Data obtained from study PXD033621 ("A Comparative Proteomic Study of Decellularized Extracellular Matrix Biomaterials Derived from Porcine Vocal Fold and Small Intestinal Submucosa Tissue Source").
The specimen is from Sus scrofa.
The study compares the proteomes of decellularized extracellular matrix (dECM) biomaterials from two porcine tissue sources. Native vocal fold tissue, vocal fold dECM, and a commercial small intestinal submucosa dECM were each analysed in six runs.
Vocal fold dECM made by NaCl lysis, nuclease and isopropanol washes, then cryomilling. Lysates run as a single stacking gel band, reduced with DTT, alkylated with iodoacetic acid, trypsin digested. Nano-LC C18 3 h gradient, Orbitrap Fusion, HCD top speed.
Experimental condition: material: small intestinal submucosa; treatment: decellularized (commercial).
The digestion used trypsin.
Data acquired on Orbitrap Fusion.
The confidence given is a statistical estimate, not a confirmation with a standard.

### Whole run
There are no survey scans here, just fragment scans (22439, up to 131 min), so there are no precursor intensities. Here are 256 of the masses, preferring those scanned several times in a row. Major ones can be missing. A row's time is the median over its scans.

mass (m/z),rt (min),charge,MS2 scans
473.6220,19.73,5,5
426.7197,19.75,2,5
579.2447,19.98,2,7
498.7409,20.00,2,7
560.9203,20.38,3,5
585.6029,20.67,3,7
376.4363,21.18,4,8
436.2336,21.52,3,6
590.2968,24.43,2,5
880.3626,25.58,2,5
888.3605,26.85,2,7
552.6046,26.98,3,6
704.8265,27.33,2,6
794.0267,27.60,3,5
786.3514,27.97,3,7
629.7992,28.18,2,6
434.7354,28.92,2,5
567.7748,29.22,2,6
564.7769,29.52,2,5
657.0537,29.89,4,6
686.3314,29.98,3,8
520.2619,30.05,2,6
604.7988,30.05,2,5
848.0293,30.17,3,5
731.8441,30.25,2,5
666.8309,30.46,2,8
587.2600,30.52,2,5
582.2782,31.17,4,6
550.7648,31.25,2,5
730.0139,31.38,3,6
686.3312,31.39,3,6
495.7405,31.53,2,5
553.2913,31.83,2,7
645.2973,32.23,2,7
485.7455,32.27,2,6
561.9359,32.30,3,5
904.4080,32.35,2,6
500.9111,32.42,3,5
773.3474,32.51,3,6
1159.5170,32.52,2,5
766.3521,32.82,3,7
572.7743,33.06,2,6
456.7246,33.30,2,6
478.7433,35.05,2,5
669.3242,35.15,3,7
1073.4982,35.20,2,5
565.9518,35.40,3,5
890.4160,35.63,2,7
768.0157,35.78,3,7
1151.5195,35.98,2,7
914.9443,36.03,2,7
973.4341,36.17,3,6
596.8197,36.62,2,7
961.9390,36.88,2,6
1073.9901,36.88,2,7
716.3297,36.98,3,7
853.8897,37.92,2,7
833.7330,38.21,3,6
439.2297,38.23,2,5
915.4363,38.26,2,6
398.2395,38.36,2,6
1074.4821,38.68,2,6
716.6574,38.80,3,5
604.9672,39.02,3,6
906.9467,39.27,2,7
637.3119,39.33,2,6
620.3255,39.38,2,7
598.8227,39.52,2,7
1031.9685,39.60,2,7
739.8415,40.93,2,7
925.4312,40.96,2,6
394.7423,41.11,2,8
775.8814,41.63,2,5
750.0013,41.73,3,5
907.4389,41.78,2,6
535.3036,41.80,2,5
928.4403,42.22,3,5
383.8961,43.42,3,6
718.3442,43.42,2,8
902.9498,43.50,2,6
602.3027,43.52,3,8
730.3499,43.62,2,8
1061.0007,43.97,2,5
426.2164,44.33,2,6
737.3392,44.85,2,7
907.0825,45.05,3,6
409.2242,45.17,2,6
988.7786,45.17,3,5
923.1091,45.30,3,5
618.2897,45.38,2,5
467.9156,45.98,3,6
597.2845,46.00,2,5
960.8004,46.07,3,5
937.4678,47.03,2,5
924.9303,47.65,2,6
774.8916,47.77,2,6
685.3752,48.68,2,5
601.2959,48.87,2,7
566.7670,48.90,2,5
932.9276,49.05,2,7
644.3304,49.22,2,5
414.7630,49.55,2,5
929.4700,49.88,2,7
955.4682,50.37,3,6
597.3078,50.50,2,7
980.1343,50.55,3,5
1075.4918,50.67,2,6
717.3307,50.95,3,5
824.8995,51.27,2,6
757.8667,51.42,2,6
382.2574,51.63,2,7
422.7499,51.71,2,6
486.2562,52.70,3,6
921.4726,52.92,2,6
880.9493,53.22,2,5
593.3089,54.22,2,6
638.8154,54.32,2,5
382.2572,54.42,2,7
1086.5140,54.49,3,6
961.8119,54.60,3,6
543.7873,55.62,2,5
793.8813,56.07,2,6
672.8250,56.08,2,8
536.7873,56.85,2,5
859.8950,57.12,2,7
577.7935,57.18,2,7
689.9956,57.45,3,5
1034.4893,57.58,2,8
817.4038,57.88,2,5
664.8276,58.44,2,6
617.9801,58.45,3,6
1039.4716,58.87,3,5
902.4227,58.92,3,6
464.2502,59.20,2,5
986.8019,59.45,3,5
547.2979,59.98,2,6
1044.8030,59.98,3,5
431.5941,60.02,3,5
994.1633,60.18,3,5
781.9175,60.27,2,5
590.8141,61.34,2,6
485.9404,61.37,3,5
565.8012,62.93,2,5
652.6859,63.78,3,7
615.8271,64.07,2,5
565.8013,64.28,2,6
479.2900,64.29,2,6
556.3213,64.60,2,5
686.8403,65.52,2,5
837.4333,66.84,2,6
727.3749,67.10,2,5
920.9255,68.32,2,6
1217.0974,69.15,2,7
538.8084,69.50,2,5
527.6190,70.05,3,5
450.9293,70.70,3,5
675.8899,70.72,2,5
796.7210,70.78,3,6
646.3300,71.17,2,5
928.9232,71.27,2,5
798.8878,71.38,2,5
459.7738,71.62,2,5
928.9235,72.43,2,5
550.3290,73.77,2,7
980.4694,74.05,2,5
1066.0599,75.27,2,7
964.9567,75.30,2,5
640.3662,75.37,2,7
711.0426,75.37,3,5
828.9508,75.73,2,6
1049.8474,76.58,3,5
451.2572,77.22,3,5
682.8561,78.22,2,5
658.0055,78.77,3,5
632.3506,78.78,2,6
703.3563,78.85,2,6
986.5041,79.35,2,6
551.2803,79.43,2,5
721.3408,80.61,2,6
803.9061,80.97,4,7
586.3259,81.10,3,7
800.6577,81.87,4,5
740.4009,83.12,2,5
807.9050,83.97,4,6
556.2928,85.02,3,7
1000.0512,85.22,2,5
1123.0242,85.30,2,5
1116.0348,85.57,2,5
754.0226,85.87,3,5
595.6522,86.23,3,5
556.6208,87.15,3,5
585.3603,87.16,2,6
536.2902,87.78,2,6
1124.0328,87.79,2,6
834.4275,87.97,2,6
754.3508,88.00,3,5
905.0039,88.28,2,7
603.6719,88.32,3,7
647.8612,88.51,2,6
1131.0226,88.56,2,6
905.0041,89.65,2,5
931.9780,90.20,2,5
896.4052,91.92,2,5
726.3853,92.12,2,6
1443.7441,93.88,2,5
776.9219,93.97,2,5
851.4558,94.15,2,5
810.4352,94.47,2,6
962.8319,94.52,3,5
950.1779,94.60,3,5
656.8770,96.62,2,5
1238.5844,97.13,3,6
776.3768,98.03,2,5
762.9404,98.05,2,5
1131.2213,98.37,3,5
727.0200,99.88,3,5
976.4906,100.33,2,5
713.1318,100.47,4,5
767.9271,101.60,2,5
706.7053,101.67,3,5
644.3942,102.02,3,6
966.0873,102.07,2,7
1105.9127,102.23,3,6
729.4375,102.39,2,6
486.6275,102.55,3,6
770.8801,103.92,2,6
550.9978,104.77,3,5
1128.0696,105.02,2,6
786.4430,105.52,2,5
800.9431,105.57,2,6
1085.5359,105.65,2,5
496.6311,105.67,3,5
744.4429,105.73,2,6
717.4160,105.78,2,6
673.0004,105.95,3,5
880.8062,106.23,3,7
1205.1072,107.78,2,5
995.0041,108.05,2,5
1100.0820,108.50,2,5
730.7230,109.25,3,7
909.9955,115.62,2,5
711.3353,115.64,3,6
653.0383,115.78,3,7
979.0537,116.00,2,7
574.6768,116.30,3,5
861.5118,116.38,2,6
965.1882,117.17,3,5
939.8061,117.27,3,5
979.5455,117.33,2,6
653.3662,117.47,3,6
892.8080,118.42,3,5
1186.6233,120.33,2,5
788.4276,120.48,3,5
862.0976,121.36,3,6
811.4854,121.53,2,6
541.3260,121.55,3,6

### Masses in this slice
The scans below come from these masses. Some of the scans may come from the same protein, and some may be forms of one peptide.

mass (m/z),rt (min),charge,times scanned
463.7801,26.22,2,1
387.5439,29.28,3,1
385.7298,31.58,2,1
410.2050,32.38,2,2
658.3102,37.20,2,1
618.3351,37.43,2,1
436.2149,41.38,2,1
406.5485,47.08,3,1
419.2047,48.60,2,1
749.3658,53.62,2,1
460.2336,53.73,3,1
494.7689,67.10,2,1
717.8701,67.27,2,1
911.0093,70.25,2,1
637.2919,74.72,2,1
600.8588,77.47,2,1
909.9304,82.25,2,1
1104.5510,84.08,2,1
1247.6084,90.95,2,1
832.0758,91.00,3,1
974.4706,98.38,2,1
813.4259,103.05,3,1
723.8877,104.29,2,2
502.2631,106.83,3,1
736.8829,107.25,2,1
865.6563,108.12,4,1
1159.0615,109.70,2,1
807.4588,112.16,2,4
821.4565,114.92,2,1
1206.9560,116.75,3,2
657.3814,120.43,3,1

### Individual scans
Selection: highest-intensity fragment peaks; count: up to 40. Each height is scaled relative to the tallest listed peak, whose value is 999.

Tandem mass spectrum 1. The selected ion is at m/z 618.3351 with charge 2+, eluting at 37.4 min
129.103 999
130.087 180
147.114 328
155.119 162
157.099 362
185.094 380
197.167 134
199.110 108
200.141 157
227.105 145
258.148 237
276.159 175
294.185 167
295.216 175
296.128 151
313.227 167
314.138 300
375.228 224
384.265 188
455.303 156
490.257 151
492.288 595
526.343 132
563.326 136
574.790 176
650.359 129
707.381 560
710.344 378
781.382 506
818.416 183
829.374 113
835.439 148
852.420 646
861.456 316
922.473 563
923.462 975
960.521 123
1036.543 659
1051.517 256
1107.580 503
Proposed peptides:
- KALAAAGYDVEK - 99%
Peak annotations:
129.103 999 y1-H2O
130.087 180 y1-NH3
147.114 328 y1
155.119 162 unknown
157.099 362 unknown
185.094 380 unknown
197.167 134 unknown
199.110 108 unknown
200.141 157 b2
227.105 145 unknown
258.148 237 y2-H2O
276.159 175 y2
294.185 167 unknown
295.216 175 b3-H2O
296.128 151 unknown
313.227 167 b3
314.138 300 unknown
375.228 224 y3
384.265 188 b4
455.303 156 b5
490.257 151 y4
492.288 595 unknown
526.343 132 b6
563.326 136 unknown
574.790 176 unknown
650.359 129 unknown
707.381 560 unknown
710.344 378 y6
781.382 506 y7
818.416 183 unknown
829.374 113 unknown
835.439 148 unknown
852.420 646 y8
861.456 316 b9
922.473 563 unknown
923.462 975 y9
960.521 123 b10
1036.543 659 y10
1051.517 256 unknown
1107.580 503 y11

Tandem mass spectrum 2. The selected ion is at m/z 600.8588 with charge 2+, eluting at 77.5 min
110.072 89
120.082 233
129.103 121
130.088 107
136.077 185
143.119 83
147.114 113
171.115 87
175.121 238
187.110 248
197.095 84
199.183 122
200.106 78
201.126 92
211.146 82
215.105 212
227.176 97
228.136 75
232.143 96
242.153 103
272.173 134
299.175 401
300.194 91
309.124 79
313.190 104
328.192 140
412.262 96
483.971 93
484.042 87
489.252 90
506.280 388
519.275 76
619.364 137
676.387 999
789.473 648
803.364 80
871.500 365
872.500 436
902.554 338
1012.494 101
Proposed peptides:
- VAQLLGLPAYR - 99%
Peak annotations:
110.072 89 unknown
120.082 233 unknown
129.103 121 unknown
130.088 107 unknown
136.077 185 imm(Y)
143.119 83 a2
147.114 113 unknown
171.115 87 b2
175.121 238 y1
187.110 248 unknown
197.095 84 unknown
199.183 122 internal-LL-CO
200.106 78 internal-AQ
201.126 92 unknown
211.146 82 internal-LP
215.105 212 unknown
227.176 97 internal-LL
228.136 75 unknown
232.143 96 unknown
242.153 103 internal-QL
272.173 134 unknown
299.175 401 b3
300.194 91 unknown
309.124 79 unknown
313.190 104 internal-AQL
328.192 140 unknown
412.262 96 b4
483.971 93 unknown
484.042 87 unknown
489.252 90 y4-NH3
506.280 388 y4
519.275 76 unknown
619.364 137 y5
676.387 999 y6
789.473 648 y7
803.364 80 unknown
871.500 365 unknown
872.500 436 unknown
902.554 338 y8
1012.494 101 unknown

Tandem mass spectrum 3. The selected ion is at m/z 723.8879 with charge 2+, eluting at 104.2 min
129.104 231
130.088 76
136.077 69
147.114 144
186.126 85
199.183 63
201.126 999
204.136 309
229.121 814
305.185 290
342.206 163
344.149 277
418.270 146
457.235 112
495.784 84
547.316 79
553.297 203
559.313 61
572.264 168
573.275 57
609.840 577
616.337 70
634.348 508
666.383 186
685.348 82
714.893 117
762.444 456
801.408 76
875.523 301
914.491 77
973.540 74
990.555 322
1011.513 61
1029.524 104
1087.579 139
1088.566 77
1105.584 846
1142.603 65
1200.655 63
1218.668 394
Proposed peptides:
- DLLDDLKSELTGK - 99%
Peak annotations:
129.104 231 y1-H2O
130.088 76 y1-NH3
136.077 69 unknown
147.114 144 y1
186.126 85 y2-H2O
199.183 63 unknown
201.126 999 a2
204.136 309 y2
229.121 814 b2
305.185 290 y3
342.206 163 b3
344.149 277 internal-LDD
418.270 146 y4
457.235 112 b4
495.784 84 y9²⁺
547.316 79 y5
553.297 203 y10²⁺
559.313 61 unknown
572.264 168 b5
573.275 57 unknown
609.840 577 y11²⁺
616.337 70 y6-H2O
634.348 508 y6
666.383 186 y12²⁺
685.348 82 b6
714.893 117 precursor-H2O²⁺
762.444 456 y7
801.408 76 unknown
875.523 301 y8
914.491 77 unknown
973.540 74 y9-NH3
990.555 322 y9
1011.513 61 b9-H2O
1029.524 104 b9
1087.579 139 y10-H2O
1088.566 77 y10-NH3
1105.584 846 y10
1142.603 65 b10
1200.655 63 y11-H2O
1218.668 394 y11

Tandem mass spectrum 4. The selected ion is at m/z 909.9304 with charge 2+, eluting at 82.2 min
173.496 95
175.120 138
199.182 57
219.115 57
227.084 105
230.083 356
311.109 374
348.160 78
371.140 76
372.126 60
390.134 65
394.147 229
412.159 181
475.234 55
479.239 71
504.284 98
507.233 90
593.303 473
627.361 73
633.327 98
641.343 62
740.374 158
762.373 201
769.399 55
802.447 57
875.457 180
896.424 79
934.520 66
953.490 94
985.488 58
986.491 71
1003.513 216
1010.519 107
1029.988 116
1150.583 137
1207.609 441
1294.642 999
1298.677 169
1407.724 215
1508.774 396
Proposed peptides:
- YM(ox)TISGFQIEETIDR - 99%
Peak annotations:
173.496 95 unknown
175.120 138 y1
199.182 57 unknown
219.115 57 unknown
227.084 105 unknown
230.083 356 unknown
311.109 374 b2
348.160 78 b3-CH4SO
371.140 76 unknown
372.126 60 unknown
390.134 65 unknown
394.147 229 b3-H2O
412.159 181 b3
475.234 55 unknown
479.239 71 unknown
504.284 98 y4
507.233 90 b4-H2O
593.303 473 unknown
627.361 73 unknown
633.327 98 y5
641.343 62 unknown
740.374 158 unknown
762.373 201 y6
769.399 55 unknown
802.447 57 unknown
875.457 180 y7
896.424 79 unknown
934.520 66 unknown
953.490 94 unknown
985.488 58 unknown
986.491 71 y8-NH3
1003.513 216 y8
1010.519 107 unknown
1029.988 116 unknown
1150.583 137 y9
1207.609 441 y10
1294.642 999 y11
1298.677 169 unknown
1407.724 215 y12
1508.774 396 y13

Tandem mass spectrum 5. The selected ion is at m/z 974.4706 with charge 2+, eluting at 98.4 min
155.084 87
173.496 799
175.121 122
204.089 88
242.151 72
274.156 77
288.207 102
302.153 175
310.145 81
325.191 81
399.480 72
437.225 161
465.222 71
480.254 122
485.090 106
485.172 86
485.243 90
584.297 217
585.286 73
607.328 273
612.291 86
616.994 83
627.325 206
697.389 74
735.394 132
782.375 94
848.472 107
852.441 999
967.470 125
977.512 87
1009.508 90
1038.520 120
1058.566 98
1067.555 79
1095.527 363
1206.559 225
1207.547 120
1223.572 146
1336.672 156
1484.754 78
Proposed peptides:
- GPFYFIQGADPQFGLM(diox)K - 90%
Peak annotations:
155.084 87 b2
173.496 799 unknown
175.121 122 unknown
204.089 88 unknown
242.151 72 internal-IQ
274.156 77 a3
288.207 102 unknown
302.153 175 b3
310.145 81 y2
325.191 81 unknown
399.480 72 unknown
437.225 161 a4
465.222 71 b4
480.254 122 y4
485.090 106 unknown
485.172 86 unknown
485.243 90 unknown
584.297 217 a5
585.286 73 unknown
607.328 273 unknown
612.291 86 b5
616.994 83 unknown
627.325 206 y5
697.389 74 unknown
735.394 132 unknown
782.375 94 unknown
848.472 107 unknown
852.441 999 y7
967.470 125 y8
977.512 87 unknown
1009.508 90 unknown
1038.520 120 unknown
1058.566 98 unknown
1067.555 79 unknown
1095.527 363 y10
1206.559 225 y11-NH3
1207.547 120 unknown
1223.572 146 unknown
1336.672 156 y12
1484.754 78 unknown

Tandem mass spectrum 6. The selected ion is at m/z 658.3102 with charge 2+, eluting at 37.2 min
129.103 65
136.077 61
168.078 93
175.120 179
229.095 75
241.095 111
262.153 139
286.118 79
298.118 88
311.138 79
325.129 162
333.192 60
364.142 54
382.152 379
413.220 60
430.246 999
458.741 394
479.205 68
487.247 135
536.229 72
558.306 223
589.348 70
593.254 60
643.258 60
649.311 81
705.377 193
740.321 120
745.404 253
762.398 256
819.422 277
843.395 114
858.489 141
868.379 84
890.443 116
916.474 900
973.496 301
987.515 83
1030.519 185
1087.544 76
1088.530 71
Proposed peptides:
- GGGGGGGPGGFQPASR - 99%
Peak annotations:
129.103 65 unknown
136.077 61 unknown
168.078 93 unknown
175.120 179 y1
229.095 75 b4
241.095 111 unknown
262.153 139 y2
286.118 79 b5
298.118 88 unknown
311.138 79 unknown
325.129 162 b6-H2O
333.192 60 y3
364.142 54 unknown
382.152 379 b7-H2O
413.220 60 y4-NH3
430.246 999 y4
458.741 394 y9²⁺
479.205 68 b8-H2O
487.247 135 y10²⁺
536.229 72 b9-H2O
558.306 223 y5
589.348 70 unknown
593.254 60 b10-H2O
643.258 60 unknown
649.311 81 precursor-H2O²⁺
705.377 193 y6
740.321 120 b11-H2O
745.404 253 unknown
762.398 256 y7
819.422 277 y8
843.395 114 unknown
858.489 141 unknown
868.379 84 b12-H2O
890.443 116 unknown
916.474 900 y9
973.496 301 y10
987.515 83 unknown
1030.519 185 y11
1087.544 76 y12
1088.530 71 unknown

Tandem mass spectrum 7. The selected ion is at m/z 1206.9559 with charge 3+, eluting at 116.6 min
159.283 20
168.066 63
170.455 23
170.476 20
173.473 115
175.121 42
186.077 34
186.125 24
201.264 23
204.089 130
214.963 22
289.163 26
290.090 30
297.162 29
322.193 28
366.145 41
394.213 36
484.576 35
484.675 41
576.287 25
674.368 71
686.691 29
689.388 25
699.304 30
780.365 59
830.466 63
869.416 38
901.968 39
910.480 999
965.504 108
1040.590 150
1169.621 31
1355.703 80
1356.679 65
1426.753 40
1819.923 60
Proposed peptides:
- GLDYYTGVIYEAVLLQPPAQAGEEPLGVGSVAAGGR at M+1 - 90%
Peak annotations:
159.283 20 unknown
168.066 63 unknown
170.455 23 unknown
170.476 20 unknown
173.473 115 unknown
175.121 42 y1
186.077 34 unknown
186.125 24 unknown
201.264 23 unknown
204.089 130 unknown
214.963 22 unknown
289.163 26 y3
290.090 30 unknown
297.162 29 unknown
322.193 28 unknown
366.145 41 unknown
394.213 36 internal-QPPA
484.576 35 unknown
484.675 41 unknown
576.287 25 unknown
674.368 71 y8
686.691 29 unknown
689.388 25 unknown
699.304 30 unknown
780.365 59 unknown
830.466 63 y10
869.416 38 b8
901.968 39 y20-NH3²⁺
910.480 999 y20²⁺
965.504 108 y21-H2O²⁺
1040.590 150 y12
1169.621 31 y13
1355.703 80 y15
1356.679 65 unknown
1426.753 40 y16
1819.923 60 y20

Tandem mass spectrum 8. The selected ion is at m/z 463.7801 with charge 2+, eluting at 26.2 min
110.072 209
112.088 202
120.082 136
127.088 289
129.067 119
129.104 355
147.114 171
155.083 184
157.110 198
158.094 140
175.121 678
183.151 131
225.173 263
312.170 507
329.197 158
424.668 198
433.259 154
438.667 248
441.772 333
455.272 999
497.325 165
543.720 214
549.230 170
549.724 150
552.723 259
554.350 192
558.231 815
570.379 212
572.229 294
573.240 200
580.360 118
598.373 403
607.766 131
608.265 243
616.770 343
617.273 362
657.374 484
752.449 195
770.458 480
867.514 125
Proposed peptides:
- RIGAVTPGR - 99%
Peak annotations:
110.072 209 unknown
112.088 202 imm(R-NH3)
120.082 136 unknown
127.088 289 unknown
129.067 119 unknown
129.104 355 unknown
147.114 171 unknown
155.083 184 unknown
157.110 198 y1-H2O
158.094 140 y1-NH3
175.121 678 y1
183.151 131 unknown
225.173 263 unknown
312.170 507 y3-NH3
329.197 158 y3
424.668 198 unknown
433.259 154 unknown
438.667 248 unknown
441.772 333 unknown
455.272 999 precursor-NH3²⁺
497.325 165 b5
543.720 214 unknown
549.230 170 unknown
549.724 150 unknown
552.723 259 unknown
554.350 192 unknown
558.231 815 unknown
570.379 212 a6
572.229 294 unknown
573.240 200 unknown
580.360 118 b6-H2O
598.373 403 b6
607.766 131 unknown
608.265 243 unknown
616.770 343 unknown
617.273 362 unknown
657.374 484 y7
752.449 195 b8
770.458 480 y8
867.514 125 unknown

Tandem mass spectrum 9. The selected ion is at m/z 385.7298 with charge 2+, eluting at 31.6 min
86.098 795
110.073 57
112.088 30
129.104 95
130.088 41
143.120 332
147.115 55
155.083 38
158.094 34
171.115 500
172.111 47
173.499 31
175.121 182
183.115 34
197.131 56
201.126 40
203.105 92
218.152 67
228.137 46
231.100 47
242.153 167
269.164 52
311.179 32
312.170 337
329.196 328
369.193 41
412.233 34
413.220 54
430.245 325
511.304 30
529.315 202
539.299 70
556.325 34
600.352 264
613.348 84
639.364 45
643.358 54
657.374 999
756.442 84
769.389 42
Compared with scan 8, this peptide measures about 156.10 Da lighter. Shared peaks include that scan's y1, y3 and y7.
Proposed peptides:
- IGAVTPGR - 99%
Peak annotations:
86.098 795 imm(L/I)
110.073 57 unknown
112.088 30 imm(R-NH3)
129.104 95 unknown
130.088 41 unknown
143.120 332 a2
147.115 55 unknown
155.083 38 internal-PG
158.094 34 y1-NH3
171.115 500 b2
172.111 47 unknown
173.499 31 unknown
175.121 182 y1
183.115 34 internal-VT-H2O
197.131 56 unknown
201.126 40 internal-VT
203.105 92 unknown
218.152 67 unknown
228.137 46 internal-GAV
231.100 47 unknown
242.153 167 b3
269.164 52 unknown
311.179 32 unknown
312.170 337 y3-NH3
329.196 328 y3
369.193 41 unknown
412.233 34 y4-H2O
413.220 54 y4-NH3
430.245 325 y4
511.304 30 y5-H2O
529.315 202 y5
539.299 70 unknown
556.325 34 unknown
600.352 264 y6
613.348 84 unknown
639.364 45 y7-H2O
643.358 54 unknown
657.374 999 y7
756.442 84 unknown
769.389 42 unknown

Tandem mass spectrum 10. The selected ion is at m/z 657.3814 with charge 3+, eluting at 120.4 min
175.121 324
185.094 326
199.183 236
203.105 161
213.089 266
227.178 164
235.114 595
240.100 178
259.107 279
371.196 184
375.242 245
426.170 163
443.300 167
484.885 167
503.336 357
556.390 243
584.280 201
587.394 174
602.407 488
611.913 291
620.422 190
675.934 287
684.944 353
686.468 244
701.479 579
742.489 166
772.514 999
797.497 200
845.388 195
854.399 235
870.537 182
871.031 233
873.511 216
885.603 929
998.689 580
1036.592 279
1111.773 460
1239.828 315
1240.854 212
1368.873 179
Proposed peptides:
- ETSGNLEQLLLAVVKSIR - 99%
Peak annotations:
175.121 324 y1
185.094 326 unknown
199.183 236 internal-LL-CO
203.105 161 a2
213.089 266 b2-H2O
227.178 164 internal-LL
235.114 595 unknown
240.100 178 unknown
259.107 279 internal-SGN
371.196 184 internal-LEQ
375.242 245 y3
426.170 163 unknown
443.300 167 y8²⁺
484.885 167 unknown
503.336 357 y4
556.390 243 y10²⁺
584.280 201 b6-H2O
587.394 174 unknown
602.407 488 y5
611.913 291 y11-NH3²⁺
620.422 190 y11²⁺
675.934 287 y12-H2O²⁺
684.944 353 y12²⁺
686.468 244 unknown
701.479 579 y6
742.489 166 unknown
772.514 999 y7
797.497 200 unknown
845.388 195 unknown
854.399 235 unknown
870.537 182 y16²⁺
871.031 233 y16²⁺ M+1
873.511 216 unknown
885.603 929 y8
998.689 580 y9
1036.592 279 unknown
1111.773 460 y10
1239.828 315 y11
1240.854 212 unknown
1368.873 179 y12

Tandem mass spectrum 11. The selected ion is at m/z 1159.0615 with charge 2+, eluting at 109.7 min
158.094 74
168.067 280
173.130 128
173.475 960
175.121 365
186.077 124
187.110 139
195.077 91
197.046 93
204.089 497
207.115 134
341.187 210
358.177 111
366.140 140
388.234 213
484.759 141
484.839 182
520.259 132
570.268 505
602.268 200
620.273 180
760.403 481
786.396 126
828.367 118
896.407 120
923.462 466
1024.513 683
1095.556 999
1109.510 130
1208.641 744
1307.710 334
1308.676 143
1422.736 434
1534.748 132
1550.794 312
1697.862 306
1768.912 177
Proposed peptides:
- SFEANAFQDVLATYGSLDNVR - 99%
Peak annotations:
158.094 74 y1-NH3
168.067 280 unknown
173.130 128 unknown
173.475 960 unknown
175.121 365 y1
186.077 124 unknown
187.110 139 unknown
195.077 91 unknown
197.046 93 unknown
204.089 497 unknown
207.115 134 a2
341.187 210 unknown
358.177 111 unknown
366.140 140 unknown
388.234 213 y3
484.759 141 unknown
484.839 182 unknown
520.259 132 unknown
570.268 505 unknown
602.268 200 b6-H2O
620.273 180 b6
760.403 481 y7
786.396 126 unknown
828.367 118 unknown
896.407 120 unknown
923.462 466 y8
1024.513 683 y9
1095.556 999 y10
1109.510 130 b10
1208.641 744 y11
1307.710 334 y12
1308.676 143 unknown
1422.736 434 y13
1534.748 132 unknown
1550.794 312 y14
1697.862 306 y15
1768.912 177 y16

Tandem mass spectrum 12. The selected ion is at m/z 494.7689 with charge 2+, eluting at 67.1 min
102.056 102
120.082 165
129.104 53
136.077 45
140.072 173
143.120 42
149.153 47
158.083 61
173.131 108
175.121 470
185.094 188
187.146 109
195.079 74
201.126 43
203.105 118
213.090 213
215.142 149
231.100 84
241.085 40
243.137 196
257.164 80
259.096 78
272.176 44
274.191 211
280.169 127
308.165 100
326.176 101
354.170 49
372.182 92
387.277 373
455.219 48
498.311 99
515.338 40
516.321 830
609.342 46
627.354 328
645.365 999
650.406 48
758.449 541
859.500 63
Proposed peptides:
- ETLEELVR - 99%
Peak annotations:
102.056 102 a1
120.082 165 unknown
129.104 53 unknown
136.077 45 unknown
140.072 173 unknown
143.120 42 unknown
149.153 47 unknown
158.083 61 unknown
173.131 108 unknown
175.121 470 y1
185.094 188 unknown
187.146 109 internal-TL-CO
195.079 74 unknown
201.126 43 unknown
203.105 118 a2
213.090 213 b2-H2O
215.142 149 internal-TL
231.100 84 b2
241.085 40 internal-EE-H2O
243.137 196 internal-LE
257.164 80 y2-NH3
259.096 78 internal-EE
272.176 44 unknown
274.191 211 y2
280.169 127 unknown
308.165 100 unknown
326.176 101 b3-H2O
354.170 49 internal-LEE-H2O
372.182 92 internal-LEE
387.277 373 y3
455.219 48 b4-H2O
498.311 99 y4-H2O
515.338 40 unknown
516.321 830 y4
609.342 46 unknown
627.354 328 y5-H2O
645.365 999 y5
650.406 48 unknown
758.449 541 y6
859.500 63 y7

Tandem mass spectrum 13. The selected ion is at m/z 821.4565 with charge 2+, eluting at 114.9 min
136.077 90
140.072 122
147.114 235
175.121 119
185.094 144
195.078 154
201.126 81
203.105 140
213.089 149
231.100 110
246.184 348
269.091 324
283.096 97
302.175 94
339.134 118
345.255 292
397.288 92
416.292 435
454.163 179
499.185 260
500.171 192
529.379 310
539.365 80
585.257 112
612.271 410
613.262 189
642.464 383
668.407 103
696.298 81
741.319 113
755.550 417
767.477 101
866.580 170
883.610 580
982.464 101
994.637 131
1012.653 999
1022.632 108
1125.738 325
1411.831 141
Proposed peptides:
- ETS(fo)GNLEQLLLAVVK - 85%
Peak annotations:
136.077 90 unknown
140.072 122 unknown
147.114 235 y1
175.121 119 unknown
185.094 144 unknown
195.078 154 unknown
201.126 81 unknown
203.105 140 a2
213.089 149 b2-H2O
231.100 110 b2
246.184 348 y2
269.091 324 unknown
283.096 97 unknown
302.175 94 unknown
339.134 118 unknown
345.255 292 y3
397.288 92 internal-LLAV
416.292 435 y4
454.163 179 unknown
499.185 260 b5-H2O
500.171 192 b5-NH3
529.379 310 y5
539.365 80 unknown
585.257 112 unknown
612.271 410 b6-H2O
613.262 189 unknown
642.464 383 y6
668.407 103 unknown
696.298 81 unknown
741.319 113 b7-H2O
755.550 417 y7
767.477 101 unknown
866.580 170 y8-NH3
883.610 580 y8
982.464 101 b9-H2O
994.637 131 y9-H2O
1012.653 999 y9
1022.632 108 unknown
1125.738 325 y10
1411.831 141 y13

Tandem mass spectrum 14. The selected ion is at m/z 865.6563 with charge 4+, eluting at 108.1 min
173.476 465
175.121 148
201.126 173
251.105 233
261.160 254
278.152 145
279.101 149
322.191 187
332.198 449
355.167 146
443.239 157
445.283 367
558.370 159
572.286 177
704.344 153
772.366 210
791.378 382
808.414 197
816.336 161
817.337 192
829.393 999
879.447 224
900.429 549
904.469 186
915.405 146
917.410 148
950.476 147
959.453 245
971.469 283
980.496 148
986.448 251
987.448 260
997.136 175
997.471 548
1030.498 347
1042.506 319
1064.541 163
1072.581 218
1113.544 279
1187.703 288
Proposed peptides:
- DYLGDFIEHYAQLGPSSPEQVAAAAGAEEGGGPR - 90%
Peak annotations:
173.476 465 unknown
175.121 148 y1
201.126 173 unknown
251.105 233 a2
261.160 254 unknown
278.152 145 unknown
279.101 149 b2
322.191 187 unknown
332.198 449 unknown
355.167 146 internal-PEQ
443.239 157 y5
445.283 367 unknown
558.370 159 unknown
572.286 177 y6
704.344 153 unknown
772.366 210 y8
791.378 382 unknown
808.414 197 unknown
816.336 161 unknown
817.337 192 unknown
829.393 999 y9
879.447 224 unknown
900.429 549 y10
904.469 186 unknown
915.405 146 unknown
917.410 148 unknown
950.476 147 unknown
959.453 245 unknown
971.469 283 y11
980.496 148 unknown
986.448 251 unknown
987.448 260 unknown
997.136 175 unknown
997.471 548 unknown
1030.498 347 unknown
1042.506 319 y12
1064.541 163 unknown
1072.581 218 unknown
1113.544 279 y13
1187.703 288 unknown

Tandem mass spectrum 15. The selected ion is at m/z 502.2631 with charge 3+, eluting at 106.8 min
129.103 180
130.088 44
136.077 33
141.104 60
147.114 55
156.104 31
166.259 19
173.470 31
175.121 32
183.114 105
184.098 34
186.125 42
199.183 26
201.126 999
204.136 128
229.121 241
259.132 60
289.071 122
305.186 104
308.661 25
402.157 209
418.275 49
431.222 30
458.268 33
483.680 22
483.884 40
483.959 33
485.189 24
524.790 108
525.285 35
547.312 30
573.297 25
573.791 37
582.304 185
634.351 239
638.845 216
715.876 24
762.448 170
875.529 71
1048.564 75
Proposed peptides: unknown

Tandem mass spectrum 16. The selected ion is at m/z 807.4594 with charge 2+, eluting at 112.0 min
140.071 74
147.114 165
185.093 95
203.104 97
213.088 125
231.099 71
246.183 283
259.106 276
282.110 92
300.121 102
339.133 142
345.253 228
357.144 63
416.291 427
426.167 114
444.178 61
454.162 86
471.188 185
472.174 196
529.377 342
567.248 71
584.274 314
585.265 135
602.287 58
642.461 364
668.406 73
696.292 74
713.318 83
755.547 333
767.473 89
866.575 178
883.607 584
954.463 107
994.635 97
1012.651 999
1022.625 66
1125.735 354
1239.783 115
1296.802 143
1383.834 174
Against scan 13, the neutral mass is about 27.99 Da lighter. The peaks in common include that scan's y3, y4, y5, y6, y7, y8, y9 and y10. Shifted by that mass: scan 13's y13 to 1383.834.
Proposed peptides:
- ETSGNLEQLLLAVVK - 99%
Peak annotations:
140.071 74 unknown
147.114 165 y1
185.093 95 unknown
203.104 97 a2
213.088 125 b2-H2O
231.099 71 b2
246.183 283 y2
259.106 276 internal-SGN
282.110 92 unknown
300.121 102 b3-H2O
339.133 142 unknown
345.253 228 y3
357.144 63 b4-H2O
416.291 427 y4
426.167 114 unknown
444.178 61 unknown
454.162 86 unknown
471.188 185 b5-H2O
472.174 196 b5-NH3
529.377 342 y5
567.248 71 unknown
584.274 314 b6-H2O
585.265 135 unknown
602.287 58 b6
642.461 364 y6
668.406 73 unknown
696.292 74 unknown
713.318 83 b7-H2O
755.547 333 y7
767.473 89 unknown
866.575 178 y8-NH3
883.607 584 y8
954.463 107 b9-H2O
994.635 97 y9-H2O
1012.651 999 y9
1022.625 66 unknown
1125.735 354 y10
1239.783 115 y11
1296.802 143 y12
1383.834 174 y13

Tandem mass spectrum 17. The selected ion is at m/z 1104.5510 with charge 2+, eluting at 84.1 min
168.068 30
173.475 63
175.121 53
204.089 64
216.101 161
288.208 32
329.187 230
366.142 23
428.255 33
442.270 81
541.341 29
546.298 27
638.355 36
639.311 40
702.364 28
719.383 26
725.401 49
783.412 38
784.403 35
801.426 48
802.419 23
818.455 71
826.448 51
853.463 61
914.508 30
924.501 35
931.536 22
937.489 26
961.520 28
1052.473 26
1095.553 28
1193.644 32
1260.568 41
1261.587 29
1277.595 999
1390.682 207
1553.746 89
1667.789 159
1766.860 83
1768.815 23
Proposed peptides:
- TNLIVNYLPQNM(diox)TQEELR - 85%
Peak annotations:
168.068 30 unknown
173.475 63 unknown
175.121 53 y1
204.089 64 unknown
216.101 161 b2
288.208 32 y2
329.187 230 b3
366.142 23 unknown
428.255 33 unknown
442.270 81 b4
541.341 29 b5
546.298 27 y4
638.355 36 b6-NH3
639.311 40 unknown
702.364 28 unknown
719.383 26 unknown
725.401 49 unknown
783.412 38 unknown
784.403 35 unknown
801.426 48 b7-NH3
802.419 23 unknown
818.455 71 b7
826.448 51 unknown
853.463 61 unknown
914.508 30 b8-NH3
924.501 35 unknown
931.536 22 b8
937.489 26 unknown
961.520 28 unknown
1052.473 26 y8
1095.553 28 precursor-H2O²⁺
1193.644 32 unknown
1260.568 41 y10-NH3
1261.587 29 unknown
1277.595 999 y10
1390.682 207 y11
1553.746 89 y12
1667.789 159 y13
1766.860 83 y14
1768.815 23 unknown

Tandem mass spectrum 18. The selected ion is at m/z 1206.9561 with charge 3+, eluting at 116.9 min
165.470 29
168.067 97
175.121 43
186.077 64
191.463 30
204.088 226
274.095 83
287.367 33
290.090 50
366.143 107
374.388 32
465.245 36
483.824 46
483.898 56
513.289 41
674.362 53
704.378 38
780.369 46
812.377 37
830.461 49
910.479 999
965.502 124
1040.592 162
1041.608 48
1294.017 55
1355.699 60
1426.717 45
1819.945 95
Proposed peptides:
- GLDYYTGVIYEAVLLQPPAQAGEEPLGVGSVAAGGR at M+1 - 60%
Peak annotations:
165.470 29 unknown
168.067 97 unknown
175.121 43 y1
186.077 64 unknown
191.463 30 unknown
204.088 226 unknown
274.095 83 unknown
287.367 33 unknown
290.090 50 unknown
366.143 107 unknown
374.388 32 unknown
465.245 36 unknown
483.824 46 unknown
483.898 56 unknown
513.289 41 y6-NH3
674.362 53 y8
704.378 38 unknown
780.369 46 unknown
812.377 37 unknown
830.461 49 y10
910.479 999 y20²⁺
965.502 124 y21-H2O²⁺
1040.592 162 y12
1041.608 48 unknown
1294.017 55 unknown
1355.699 60 y15
1426.717 45 y16
1819.945 95 y20

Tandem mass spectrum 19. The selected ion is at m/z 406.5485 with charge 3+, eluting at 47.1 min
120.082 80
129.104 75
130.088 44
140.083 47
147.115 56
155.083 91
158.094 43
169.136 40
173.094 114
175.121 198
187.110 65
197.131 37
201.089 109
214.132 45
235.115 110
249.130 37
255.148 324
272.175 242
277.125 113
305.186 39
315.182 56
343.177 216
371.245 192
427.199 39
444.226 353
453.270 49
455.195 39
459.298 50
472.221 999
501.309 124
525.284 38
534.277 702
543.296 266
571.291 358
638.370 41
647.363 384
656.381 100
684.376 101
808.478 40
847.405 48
Proposed peptides:
- RGEEVLM(diox)VPR - 90%
Peak annotations:
120.082 80 unknown
129.104 75 unknown
130.088 44 unknown
140.083 47 unknown
147.115 56 unknown
155.083 91 unknown
158.094 43 y1-NH3
169.136 40 internal-VP-CO
173.094 114 unknown
175.121 198 y1
187.110 65 unknown
197.131 37 internal-VP
201.089 109 unknown
214.132 45 b2
235.115 110 unknown
249.130 37 internal-LM(diox)-CO
255.148 324 y2-NH3
272.175 242 y2
277.125 113 internal-LM(diox)
305.186 39 unknown
315.182 56 a3
343.177 216 b3
371.245 192 y3
427.199 39 unknown
444.226 353 a4
453.270 49 unknown
455.195 39 b4-NH3
459.298 50 unknown
472.221 999 b4
501.309 124 unknown
525.284 38 unknown
534.277 702 y4
543.296 266 a5
571.291 358 b5
638.370 41 unknown
647.363 384 y5
656.381 100 a6
684.376 101 b6
808.478 40 unknown
847.405 48 b7

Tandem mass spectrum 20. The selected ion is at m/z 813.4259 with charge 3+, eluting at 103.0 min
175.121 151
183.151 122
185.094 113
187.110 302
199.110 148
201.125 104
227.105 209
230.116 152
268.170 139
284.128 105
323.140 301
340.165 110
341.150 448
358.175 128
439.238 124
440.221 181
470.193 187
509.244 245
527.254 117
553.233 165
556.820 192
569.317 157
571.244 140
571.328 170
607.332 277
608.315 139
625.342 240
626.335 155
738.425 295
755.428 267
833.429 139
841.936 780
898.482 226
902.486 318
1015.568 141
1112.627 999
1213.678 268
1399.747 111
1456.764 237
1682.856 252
Proposed peptides:
- QTQVSVLPEGGETPLFK(cm)QFFK - 75%
Peak annotations:
175.121 151 unknown
183.151 122 unknown
185.094 113 unknown
187.110 302 internal-VS
199.110 148 internal-TP
201.125 104 unknown
227.105 209 internal-PE
230.116 152 b2
268.170 139 unknown
284.128 105 internal-PEG
323.140 301 unknown
340.165 110 b3-H2O
341.150 448 b3-NH3
358.175 128 b3
439.238 124 b4-H2O
440.221 181 b4-NH3
470.193 187 internal-PEGGE
509.244 245 unknown
527.254 117 b5-NH3
553.233 165 unknown
556.820 192 y8²⁺
569.317 157 y4
571.244 140 internal-PEGGET
571.328 170 unknown
607.332 277 y9²⁺
608.315 139 unknown
625.342 240 b6-H2O
626.335 155 unknown
738.425 295 b7-H2O
755.428 267 y5
833.429 139 y14-NH3²⁺
841.936 780 y14²⁺
898.482 226 y15²⁺
902.486 318 y6
1015.568 141 y7
1112.627 999 y8
1213.678 268 y9
1399.747 111 y11
1456.764 237 y12
1682.856 252 y14

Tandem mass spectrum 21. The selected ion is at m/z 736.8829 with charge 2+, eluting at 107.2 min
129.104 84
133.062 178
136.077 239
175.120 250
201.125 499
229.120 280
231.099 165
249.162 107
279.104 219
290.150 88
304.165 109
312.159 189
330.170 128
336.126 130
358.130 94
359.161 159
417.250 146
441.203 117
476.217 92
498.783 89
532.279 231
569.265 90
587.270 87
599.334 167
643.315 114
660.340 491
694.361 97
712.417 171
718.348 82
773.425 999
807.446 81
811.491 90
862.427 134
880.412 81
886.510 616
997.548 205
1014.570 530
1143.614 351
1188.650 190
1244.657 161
Proposed peptides:
- DLTEQILQDIER - 99%
Peak annotations:
129.104 84 unknown
133.062 178 unknown
136.077 239 unknown
175.120 250 y1
201.125 499 a2
229.120 280 b2
231.099 165 internal-TE
249.162 107 unknown
279.104 219 unknown
290.150 88 unknown
304.165 109 y2
312.159 189 b3-H2O
330.170 128 b3
336.126 130 unknown
358.130 94 unknown
359.161 159 internal-TEQ
417.250 146 y3
441.203 117 b4-H2O
476.217 92 unknown
498.783 89 y8-H2O²⁺
532.279 231 y4
569.265 90 b5-H2O
587.270 87 b5
599.334 167 unknown
643.315 114 y5-NH3
660.340 491 y5
694.361 97 unknown
712.417 171 unknown
718.348 82 unknown
773.425 999 y6
807.446 81 unknown
811.491 90 unknown
862.427 134 unknown
880.412 81 unknown
886.510 616 y7
997.548 205 y8-NH3
1014.570 530 y8
1143.614 351 y9
1188.650 190 unknown
1244.657 161 y10

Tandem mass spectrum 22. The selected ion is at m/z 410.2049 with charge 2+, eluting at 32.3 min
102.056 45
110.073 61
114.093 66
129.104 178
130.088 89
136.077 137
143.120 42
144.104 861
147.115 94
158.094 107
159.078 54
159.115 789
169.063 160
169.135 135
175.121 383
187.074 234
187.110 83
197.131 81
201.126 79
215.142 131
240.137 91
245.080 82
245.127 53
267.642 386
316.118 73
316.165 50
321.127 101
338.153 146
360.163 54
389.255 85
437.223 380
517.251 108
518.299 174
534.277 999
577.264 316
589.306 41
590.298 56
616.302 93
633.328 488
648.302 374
Proposed peptides:
- EGVPVM(diox)R - 90%
Peak annotations:
102.056 45 a1
110.073 61 unknown
114.093 66 unknown
129.104 178 unknown
130.088 89 unknown
136.077 137 unknown
143.120 42 unknown
144.104 861 unknown
147.115 94 unknown
158.094 107 y1-NH3
159.078 54 a2
159.115 789 unknown
169.063 160 b2-H2O
169.135 135 internal-VP-CO
175.121 383 y1
187.074 234 b2
187.110 83 unknown
197.131 81 internal-VP
201.126 79 unknown
215.142 131 unknown
240.137 91 unknown
245.080 82 unknown
245.127 53 unknown
267.642 386 y4²⁺
316.118 73 unknown
316.165 50 unknown
321.127 101 y2-NH3
338.153 146 y2
360.163 54 internal-PVM(diox)
389.255 85 unknown
437.223 380 y3
517.251 108 y4-NH3
518.299 174 unknown
534.277 999 y4
577.264 316 unknown
589.306 41 unknown
590.298 56 unknown
616.302 93 unknown
633.328 488 unknown
648.302 374 unknown

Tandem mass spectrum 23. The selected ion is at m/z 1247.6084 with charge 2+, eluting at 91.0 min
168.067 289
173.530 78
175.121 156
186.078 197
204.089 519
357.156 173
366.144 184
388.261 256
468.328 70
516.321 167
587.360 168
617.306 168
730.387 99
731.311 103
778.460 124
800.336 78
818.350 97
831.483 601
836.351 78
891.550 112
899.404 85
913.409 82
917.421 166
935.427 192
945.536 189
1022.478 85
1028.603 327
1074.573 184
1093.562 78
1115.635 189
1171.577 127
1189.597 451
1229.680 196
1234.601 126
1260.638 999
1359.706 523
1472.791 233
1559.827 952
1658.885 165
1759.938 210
Proposed peptides:
- VSN(deam)GAGTM(ox)TVSLVADENPFAQGALK - 90%
Peak annotations:
168.067 289 unknown
173.530 78 unknown
175.121 156 unknown
186.078 197 unknown
204.089 519 unknown
357.156 173 unknown
366.144 184 unknown
388.261 256 y4
468.328 70 unknown
516.321 167 y5
587.360 168 y6
617.306 168 unknown
730.387 99 unknown
731.311 103 unknown
778.460 124 unknown
800.336 78 unknown
818.350 97 b9-H2O
831.483 601 y8
836.351 78 b9
891.550 112 unknown
899.404 85 unknown
913.409 82 unknown
917.421 166 b10-H2O
935.427 192 b10
945.536 189 y9
1022.478 85 unknown
1028.603 327 unknown
1074.573 184 y10
1093.562 78 unknown
1115.635 189 unknown
1171.577 127 y11-H2O
1189.597 451 y11
1229.680 196 unknown
1234.601 126 b13
1260.638 999 y12
1359.706 523 y13
1472.791 233 y14
1559.827 952 y15
1658.885 165 y16
1759.938 210 y17

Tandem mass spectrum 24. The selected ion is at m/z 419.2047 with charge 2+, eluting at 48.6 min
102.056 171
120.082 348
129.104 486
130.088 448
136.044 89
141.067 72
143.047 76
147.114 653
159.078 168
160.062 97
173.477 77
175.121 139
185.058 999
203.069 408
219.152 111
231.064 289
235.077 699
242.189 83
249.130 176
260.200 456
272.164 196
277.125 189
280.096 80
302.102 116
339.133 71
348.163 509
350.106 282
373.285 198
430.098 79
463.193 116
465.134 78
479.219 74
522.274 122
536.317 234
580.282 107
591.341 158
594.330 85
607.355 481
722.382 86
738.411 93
Proposed peptides:
- DDAM(diox)LLK - 90%
Peak annotations:
102.056 171 unknown
120.082 348 unknown
129.104 486 y1-H2O
130.088 448 y1-NH3
136.044 89 unknown
141.067 72 unknown
143.047 76 unknown
147.114 653 y1
159.078 168 unknown
160.062 97 unknown
173.477 77 unknown
175.121 139 unknown
185.058 999 unknown
203.069 408 a2
219.152 111 unknown
231.064 289 b2
235.077 699 unknown
242.189 83 y2-H2O
249.130 176 unknown
260.200 456 y2
272.164 196 unknown
277.125 189 unknown
280.096 80 unknown
302.102 116 b3
339.133 71 unknown
348.163 509 internal-AM(diox)L
350.106 282 internal-DAM(diox)
373.285 198 y3
430.098 79 unknown
463.193 116 internal-DAM(diox)L
465.134 78 b4
479.219 74 unknown
522.274 122 unknown
536.317 234 y4
580.282 107 unknown
591.341 158 unknown
594.330 85 unknown
607.355 481 y5
722.382 86 y6
738.411 93 unknown

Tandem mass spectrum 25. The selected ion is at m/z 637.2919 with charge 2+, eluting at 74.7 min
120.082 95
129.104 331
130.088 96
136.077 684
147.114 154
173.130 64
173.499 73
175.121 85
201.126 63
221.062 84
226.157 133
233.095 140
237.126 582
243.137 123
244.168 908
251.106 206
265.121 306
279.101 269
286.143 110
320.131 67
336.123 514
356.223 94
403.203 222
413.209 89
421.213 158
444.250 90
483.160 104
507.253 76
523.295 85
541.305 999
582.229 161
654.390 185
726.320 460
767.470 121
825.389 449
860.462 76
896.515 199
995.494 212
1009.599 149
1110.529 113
Proposed peptides:
- YDGLVGM(diox)FDPK - 85%
Peak annotations:
120.082 95 imm(F)
129.104 331 y1-H2O
130.088 96 y1-NH3
136.077 684 imm(Y)
147.114 154 y1
173.130 64 unknown
173.499 73 unknown
175.121 85 unknown
201.126 63 unknown
221.062 84 internal-GM(diox)
226.157 133 y2-H2O
233.095 140 unknown
237.126 582 unknown
243.137 123 unknown
244.168 908 y2
251.106 206 a2
265.121 306 unknown
279.101 269 b2
286.143 110 internal-DGL
320.131 67 internal-VGM(diox)
336.123 514 b3
356.223 94 unknown
403.203 222 unknown
413.209 89 unknown
421.213 158 unknown
444.250 90 unknown
483.160 104 internal-GM(diox)FD
507.253 76 unknown
523.295 85 unknown
541.305 999 unknown
582.229 161 unknown
654.390 185 unknown
726.320 460 y6
767.470 121 unknown
825.389 449 y7
860.462 76 unknown
896.515 199 unknown
995.494 212 y9
1009.599 149 unknown
1110.529 113 y10

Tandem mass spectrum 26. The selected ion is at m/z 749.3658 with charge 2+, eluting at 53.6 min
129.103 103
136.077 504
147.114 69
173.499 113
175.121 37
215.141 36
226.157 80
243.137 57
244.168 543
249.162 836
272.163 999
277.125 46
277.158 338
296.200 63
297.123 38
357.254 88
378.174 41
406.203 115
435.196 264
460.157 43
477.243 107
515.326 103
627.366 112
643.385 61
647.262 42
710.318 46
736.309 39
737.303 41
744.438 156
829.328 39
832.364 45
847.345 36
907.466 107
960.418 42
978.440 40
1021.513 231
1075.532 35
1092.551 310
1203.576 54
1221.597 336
Proposed peptides:
- YLEANM(diox)TQSALPK - 90%
Peak annotations:
129.103 103 y1-H2O
136.077 504 imm(Y)
147.114 69 y1
173.499 113 unknown
175.121 37 unknown
215.141 36 internal-LE-CO
226.157 80 y2-H2O
243.137 57 internal-LE
244.168 543 y2
249.162 836 a2
272.163 999 internal-SAL
277.125 46 unknown
277.158 338 b2
296.200 63 unknown
297.123 38 unknown
357.254 88 y3
378.174 41 unknown
406.203 115 b3
435.196 264 unknown
460.157 43 unknown
477.243 107 b4
515.326 103 y5
627.366 112 unknown
643.385 61 y6
647.262 42 unknown
710.318 46 unknown
736.309 39 b6-H2O
737.303 41 unknown
744.438 156 y7
829.328 39 unknown
832.364 45 unknown
847.345 36 unknown
907.466 107 y8
960.418 42 unknown
978.440 40 unknown
1021.513 231 y9
1075.532 35 y10-NH3
1092.551 310 y10
1203.576 54 y11-H2O
1221.597 336 y11

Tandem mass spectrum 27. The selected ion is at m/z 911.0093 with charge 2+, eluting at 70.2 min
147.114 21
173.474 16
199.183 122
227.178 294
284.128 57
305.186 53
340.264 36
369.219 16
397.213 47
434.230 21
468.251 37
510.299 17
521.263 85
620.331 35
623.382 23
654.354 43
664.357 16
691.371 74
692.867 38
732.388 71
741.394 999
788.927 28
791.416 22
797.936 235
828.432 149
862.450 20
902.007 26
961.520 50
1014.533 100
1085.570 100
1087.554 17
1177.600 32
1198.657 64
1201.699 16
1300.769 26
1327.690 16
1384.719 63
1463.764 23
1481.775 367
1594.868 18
Proposed peptides:
- LLLPGELAK(cm)HAVSEGTK - 75%
Peak annotations:
147.114 21 y1
173.474 16 unknown
199.183 122 a2
227.178 294 b2
284.128 57 internal-PGE
305.186 53 y3
340.264 36 b3
369.219 16 unknown
397.213 47 internal-LPGE
434.230 21 y4
468.251 37 internal-PGELA
510.299 17 unknown
521.263 85 y5
620.331 35 y6
623.382 23 b6
654.354 43 internal-PGELAK(cm)
664.357 16 y12²⁺
691.371 74 y7
692.867 38 y13²⁺
732.388 71 y14-H2O²⁺
741.394 999 y14²⁺
788.927 28 y15-H2O²⁺
791.416 22 unknown
797.936 235 y15²⁺
828.432 149 y8
862.450 20 unknown
902.007 26 precursor-H2O²⁺
961.520 50 unknown
1014.533 100 y9
1085.570 100 y10
1087.554 17 unknown
1177.600 32 unknown
1198.657 64 y11
1201.699 16 b11
1300.769 26 b12
1327.690 16 y12
1384.719 63 y13
1463.764 23 y14-H2O
1481.775 367 y14
1594.868 18 y15

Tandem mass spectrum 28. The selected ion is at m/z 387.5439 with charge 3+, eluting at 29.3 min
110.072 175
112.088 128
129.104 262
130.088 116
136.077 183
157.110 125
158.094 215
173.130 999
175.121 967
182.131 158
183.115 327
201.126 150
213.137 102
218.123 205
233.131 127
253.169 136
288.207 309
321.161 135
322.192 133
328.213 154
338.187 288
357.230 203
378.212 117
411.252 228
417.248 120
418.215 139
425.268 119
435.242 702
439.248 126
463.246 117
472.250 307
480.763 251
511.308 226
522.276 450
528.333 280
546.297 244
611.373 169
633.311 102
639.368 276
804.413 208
Proposed peptides:
- SIRPGQSPYR - 99%
Peak annotations:
110.072 175 unknown
112.088 128 imm(R-NH3)
129.104 262 unknown
130.088 116 unknown
136.077 183 imm(Y)
157.110 125 y1-H2O
158.094 215 y1-NH3
173.130 999 a2
175.121 967 y1
182.131 158 unknown
183.115 327 b2-H2O
201.126 150 b2
213.137 102 unknown
218.123 205 y3²⁺
233.131 127 unknown
253.169 136 unknown
288.207 309 unknown
321.161 135 y2-NH3
322.192 133 unknown
328.213 154 unknown
338.187 288 y2
357.230 203 b3
378.212 117 unknown
411.252 228 unknown
417.248 120 unknown
418.215 139 y3-NH3
425.268 119 unknown
435.242 702 y3
439.248 126 internal-RPGQ
463.246 117 unknown
472.250 307 y8-NH3²⁺
480.763 251 y8²⁺
511.308 226 b5
522.276 450 y4
528.333 280 unknown
546.297 244 unknown
611.373 169 a6
633.311 102 y5-NH3
639.368 276 b6
804.413 208 y7

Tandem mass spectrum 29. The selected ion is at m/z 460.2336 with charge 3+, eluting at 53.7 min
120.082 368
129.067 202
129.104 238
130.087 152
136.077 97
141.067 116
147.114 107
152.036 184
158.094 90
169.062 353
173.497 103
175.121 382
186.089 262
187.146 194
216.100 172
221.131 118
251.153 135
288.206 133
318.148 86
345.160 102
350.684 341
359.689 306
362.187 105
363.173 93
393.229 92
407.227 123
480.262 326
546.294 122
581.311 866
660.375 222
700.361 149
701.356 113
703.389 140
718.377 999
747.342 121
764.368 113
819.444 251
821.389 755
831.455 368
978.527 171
Proposed peptides:
- GQNTFLHTSFAR - 99%
Peak annotations:
120.082 368 imm(F)
129.067 202 unknown
129.104 238 unknown
130.087 152 unknown
136.077 97 unknown
141.067 116 unknown
147.114 107 unknown
152.036 184 unknown
158.094 90 a2
169.062 353 b2-NH3
173.497 103 unknown
175.121 382 y1
186.089 262 b2
187.146 194 unknown
216.100 172 internal-NT
221.131 118 unknown
251.153 135 internal-LH
288.206 133 unknown
318.148 86 unknown
345.160 102 internal-NTF-H2O
350.684 341 y6-H2O²⁺
359.689 306 y6²⁺
362.187 105 unknown
363.173 93 internal-NTF
393.229 92 y3
407.227 123 y7-H2O²⁺
480.262 326 y4
546.294 122 unknown
581.311 866 y5
660.375 222 unknown
700.361 149 y6-H2O
701.356 113 unknown
703.389 140 unknown
718.377 999 y6
747.342 121 unknown
764.368 113 unknown
819.444 251 unknown
821.389 755 unknown
831.455 368 y7
978.527 171 y8

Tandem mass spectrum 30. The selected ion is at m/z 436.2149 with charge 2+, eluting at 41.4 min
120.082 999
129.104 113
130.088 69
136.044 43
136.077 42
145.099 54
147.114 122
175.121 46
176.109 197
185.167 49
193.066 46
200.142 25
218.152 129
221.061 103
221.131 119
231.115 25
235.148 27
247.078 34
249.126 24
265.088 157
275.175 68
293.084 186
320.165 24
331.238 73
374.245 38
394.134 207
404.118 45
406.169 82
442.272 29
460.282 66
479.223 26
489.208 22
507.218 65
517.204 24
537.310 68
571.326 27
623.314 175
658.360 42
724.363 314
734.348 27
Proposed peptides:
- FTM(diox)ELAK - 90%
Peak annotations:
120.082 999 imm(F)
129.104 113 y1-H2O
130.088 69 y1-NH3
136.044 43 unknown
136.077 42 unknown
145.099 54 unknown
147.114 122 y1
175.121 46 unknown
176.109 197 unknown
185.167 49 unknown
193.066 46 unknown
200.142 25 y2-H2O
218.152 129 y2
221.061 103 unknown
221.131 119 a2
231.115 25 b2-H2O
235.148 27 unknown
247.078 34 internal-TM(diox)-H2O
249.126 24 b2
265.088 157 internal-TM(diox)
275.175 68 unknown
293.084 186 internal-M(diox)E
320.165 24 unknown
331.238 73 y3
374.245 38 unknown
394.134 207 internal-TM(diox)E
404.118 45 unknown
406.169 82 internal-M(diox)EL
442.272 29 y4-H2O
460.282 66 y4
479.223 26 unknown
489.208 22 unknown
507.218 65 internal-TM(diox)EL
517.204 24 unknown
537.310 68 unknown
571.326 27 unknown
623.314 175 y5
658.360 42 unknown
724.363 314 y6
734.348 27 unknown

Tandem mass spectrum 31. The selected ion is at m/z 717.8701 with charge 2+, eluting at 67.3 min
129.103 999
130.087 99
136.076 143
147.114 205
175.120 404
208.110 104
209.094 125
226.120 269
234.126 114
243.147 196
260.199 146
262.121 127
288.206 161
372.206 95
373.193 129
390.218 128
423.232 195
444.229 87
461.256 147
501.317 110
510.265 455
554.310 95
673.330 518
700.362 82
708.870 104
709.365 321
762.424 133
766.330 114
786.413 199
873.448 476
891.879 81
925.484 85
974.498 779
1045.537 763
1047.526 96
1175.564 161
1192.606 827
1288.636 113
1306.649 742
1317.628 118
Proposed peptides:
- KNFATSLYSM(diox)IK - 90%
Peak annotations:
129.103 999 y1-H2O
130.087 99 y1-NH3
136.076 143 imm(Y)
147.114 205 y1
175.120 404 unknown
208.110 104 unknown
209.094 125 unknown
226.120 269 b2-NH3
234.126 114 internal-NF-CO
243.147 196 b2
260.199 146 y2
262.121 127 internal-NF
288.206 161 unknown
372.206 95 b3-H2O
373.193 129 b3-NH3
390.218 128 b3
423.232 195 y3
444.229 87 b4-NH3
461.256 147 b4
501.317 110 unknown
510.265 455 y4
554.310 95 unknown
673.330 518 y5
700.362 82 unknown
708.870 104 precursor-H2O²⁺
709.365 321 precursor-NH3²⁺
762.424 133 b7
766.330 114 unknown
786.413 199 y6
873.448 476 y7
891.879 81 unknown
925.484 85 b8
974.498 779 y8
1045.537 763 y9
1047.526 96 unknown
1175.564 161 unknown
1192.606 827 y10
1288.636 113 b11
1306.649 742 y11
1317.628 118 unknown

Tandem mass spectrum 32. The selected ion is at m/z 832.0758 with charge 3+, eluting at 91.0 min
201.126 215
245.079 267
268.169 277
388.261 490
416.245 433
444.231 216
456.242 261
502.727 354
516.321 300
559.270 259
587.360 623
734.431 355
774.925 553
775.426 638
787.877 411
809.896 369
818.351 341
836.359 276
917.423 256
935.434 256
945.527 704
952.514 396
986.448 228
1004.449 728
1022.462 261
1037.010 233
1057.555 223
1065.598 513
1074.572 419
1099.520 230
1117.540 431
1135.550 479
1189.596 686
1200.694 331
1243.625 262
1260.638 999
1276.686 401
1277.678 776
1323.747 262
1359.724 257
The same neutral mass as scan 23, in a different charge state and at about the same time. The peaks in common include that scan's y4, y5, y6, y9, y10, y11, y12 and y13.
Proposed peptides:
- VSN(deam)GAGTM(ox)TVSLVADENPFAQGALK - 85%
Peak annotations:
201.126 215 internal-TV
245.079 267 internal-DE
268.169 277 unknown
388.261 490 y4
416.245 433 y8²⁺
444.231 216 internal-PFAQ
456.242 261 unknown
502.727 354 unknown
516.321 300 y5
559.270 259 unknown
587.360 623 y6
734.431 355 y7
774.925 553 unknown
775.426 638 unknown
787.877 411 unknown
809.896 369 unknown
818.351 341 b9-H2O
836.359 276 b9
917.423 256 b10-H2O
935.434 256 b10
945.527 704 y9
952.514 396 unknown
986.448 228 unknown
1004.449 728 b11-H2O
1022.462 261 b11
1037.010 233 unknown
1057.555 223 y10-NH3
1065.598 513 unknown
1074.572 419 y10
1099.520 230 unknown
1117.540 431 b12-H2O
1135.550 479 b12
1189.596 686 y11
1200.694 331 unknown
1243.625 262 y12-NH3
1260.638 999 y12
1276.686 401 unknown
1277.678 776 unknown
1323.747 262 unknown
1359.724 257 y13

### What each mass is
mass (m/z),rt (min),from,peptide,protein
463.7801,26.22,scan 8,RIGAVTPGR,Alpha-1-B glycoprotein (A0A8D1N9D4)
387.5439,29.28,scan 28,SIRPGQSPYR,GANAB
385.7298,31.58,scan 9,IGAVTPGR,Alpha-1-B glycoprotein (A0A8D1N9D4)
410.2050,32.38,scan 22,EGVPVM(diox)R,GANAB
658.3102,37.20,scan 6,GGGGGGGPGGFQPASR,Purine rich element binding protein B (A0A8D1J0V2)
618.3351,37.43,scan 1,KALAAAGYDVEK,H2BC9
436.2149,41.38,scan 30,FTM(diox)ELAK,GLUD1
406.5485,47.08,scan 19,RGEEVLM(diox)VPR,Alpha-1-B glycoprotein (A0A8D1N9D4)
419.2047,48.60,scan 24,DDAM(diox)LLK,"60 kDa heat shock protein, mitochondrial (F1SMZ7)"
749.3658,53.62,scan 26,YLEANM(diox)TQSALPK,OLA1
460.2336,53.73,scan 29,GQNTFLHTSFAR,Non-secretory ribonuclease-like (A0A8D1GIP5)
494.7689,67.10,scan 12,ETLEELVR,HARS1
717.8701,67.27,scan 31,KNFATSLYSM(diox)IK,Annexin (A0A8D0ZKN2)
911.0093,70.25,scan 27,LLLPGELAK(cm)HAVSEGTK (uncertain),"H2BC9, if the peptide is right"
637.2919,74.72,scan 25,YDGLVGM(diox)FDPK,HARS1
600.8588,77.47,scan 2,VAQLLGLPAYR,Tubulin-specific chaperone D (A0A481B9W3)
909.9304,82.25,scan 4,YM(ox)TISGFQIEETIDR,Annexin (A0A8D0ZKN2)
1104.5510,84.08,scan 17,TNLIVNYLPQNM(diox)TQEELR,ELAVL1
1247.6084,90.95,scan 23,VSN(deam)GAGTM(ox)TVSLVADENPFAQGALK,GSN
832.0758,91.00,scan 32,VSN(deam)GAGTM(ox)TVSLVADENPFAQGALK,GSN
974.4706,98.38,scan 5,GPFYFIQGADPQFGLM(diox)K,CPPED1
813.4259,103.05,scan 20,QTQVSVLPEGGETPLFK(cm)QFFK (uncertain),"GSN, if the peptide is right"
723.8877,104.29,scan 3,DLLDDLKSELTGK,Annexin (A0A8D0ZKN2)
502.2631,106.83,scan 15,no label,-
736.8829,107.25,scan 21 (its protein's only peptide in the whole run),DLTEQILQDIER,Trifunctional purine biosynthetic protein adenosine-3 (A0A480JW12) (rests on one peptide)
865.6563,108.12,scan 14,DYLGDFIEHYAQLGPSSPEQVAAAAGAEEGGGPR,Purine rich element binding protein B (A0A8D1J0V2)
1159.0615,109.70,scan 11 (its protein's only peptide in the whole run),SFEANAFQDVLATYGSLDNVR,N-acetylglucosamine-6-phosphate deacetylase (A0A8D0UEB3) (rests on one peptide)
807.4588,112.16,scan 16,ETSGNLEQLLLAVVK,Annexin (A0A8D0ZKN2)
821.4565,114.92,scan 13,ETS(fo)GNLEQLLLAVVK,Annexin (A0A8D0ZKN2)
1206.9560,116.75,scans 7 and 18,GLDYYTGVIYEAVLLQPPAQAGEEPLGVGSVAAGGR at M+1,HARS1
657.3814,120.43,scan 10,ETSGNLEQLLLAVVKSIR,Annexin (A0A8D0ZKN2)

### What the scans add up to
- Scans 3, 4, 10, 13, 16 and 31: 5 peptides of Annexin (A0A8D0ZKN2). These scans cover residues 64-76, 213-245 and 290-301 of its 321 residues.
- Scans 6 and 14: 2 peptides of Purine rich element binding protein B (A0A8D1J0V2). These scans cover residues 12-27 and 89-122 of its 309 residues.
- Scans 7, 12 and 25: 3 peptides of Histidine--tRNA ligase, cytoplasmic (HARS1, A0A8D1BH34). These scans cover residues 5-12 and 354-400 of its 536 residues. Scan 18 may belong here too.
- Scans 8, 9 and 19: 3 peptides of Alpha-1-B glycoprotein (A0A8D1N9D4). These scans cover residues 248-257 and 417-425 of its 500 residues.
- Scans 22 and 28: 2 peptides of Neutral alpha-glucosidase AB (GANAB, P79403). These scans cover residues 52-61 and 721-727 of its 944 residues.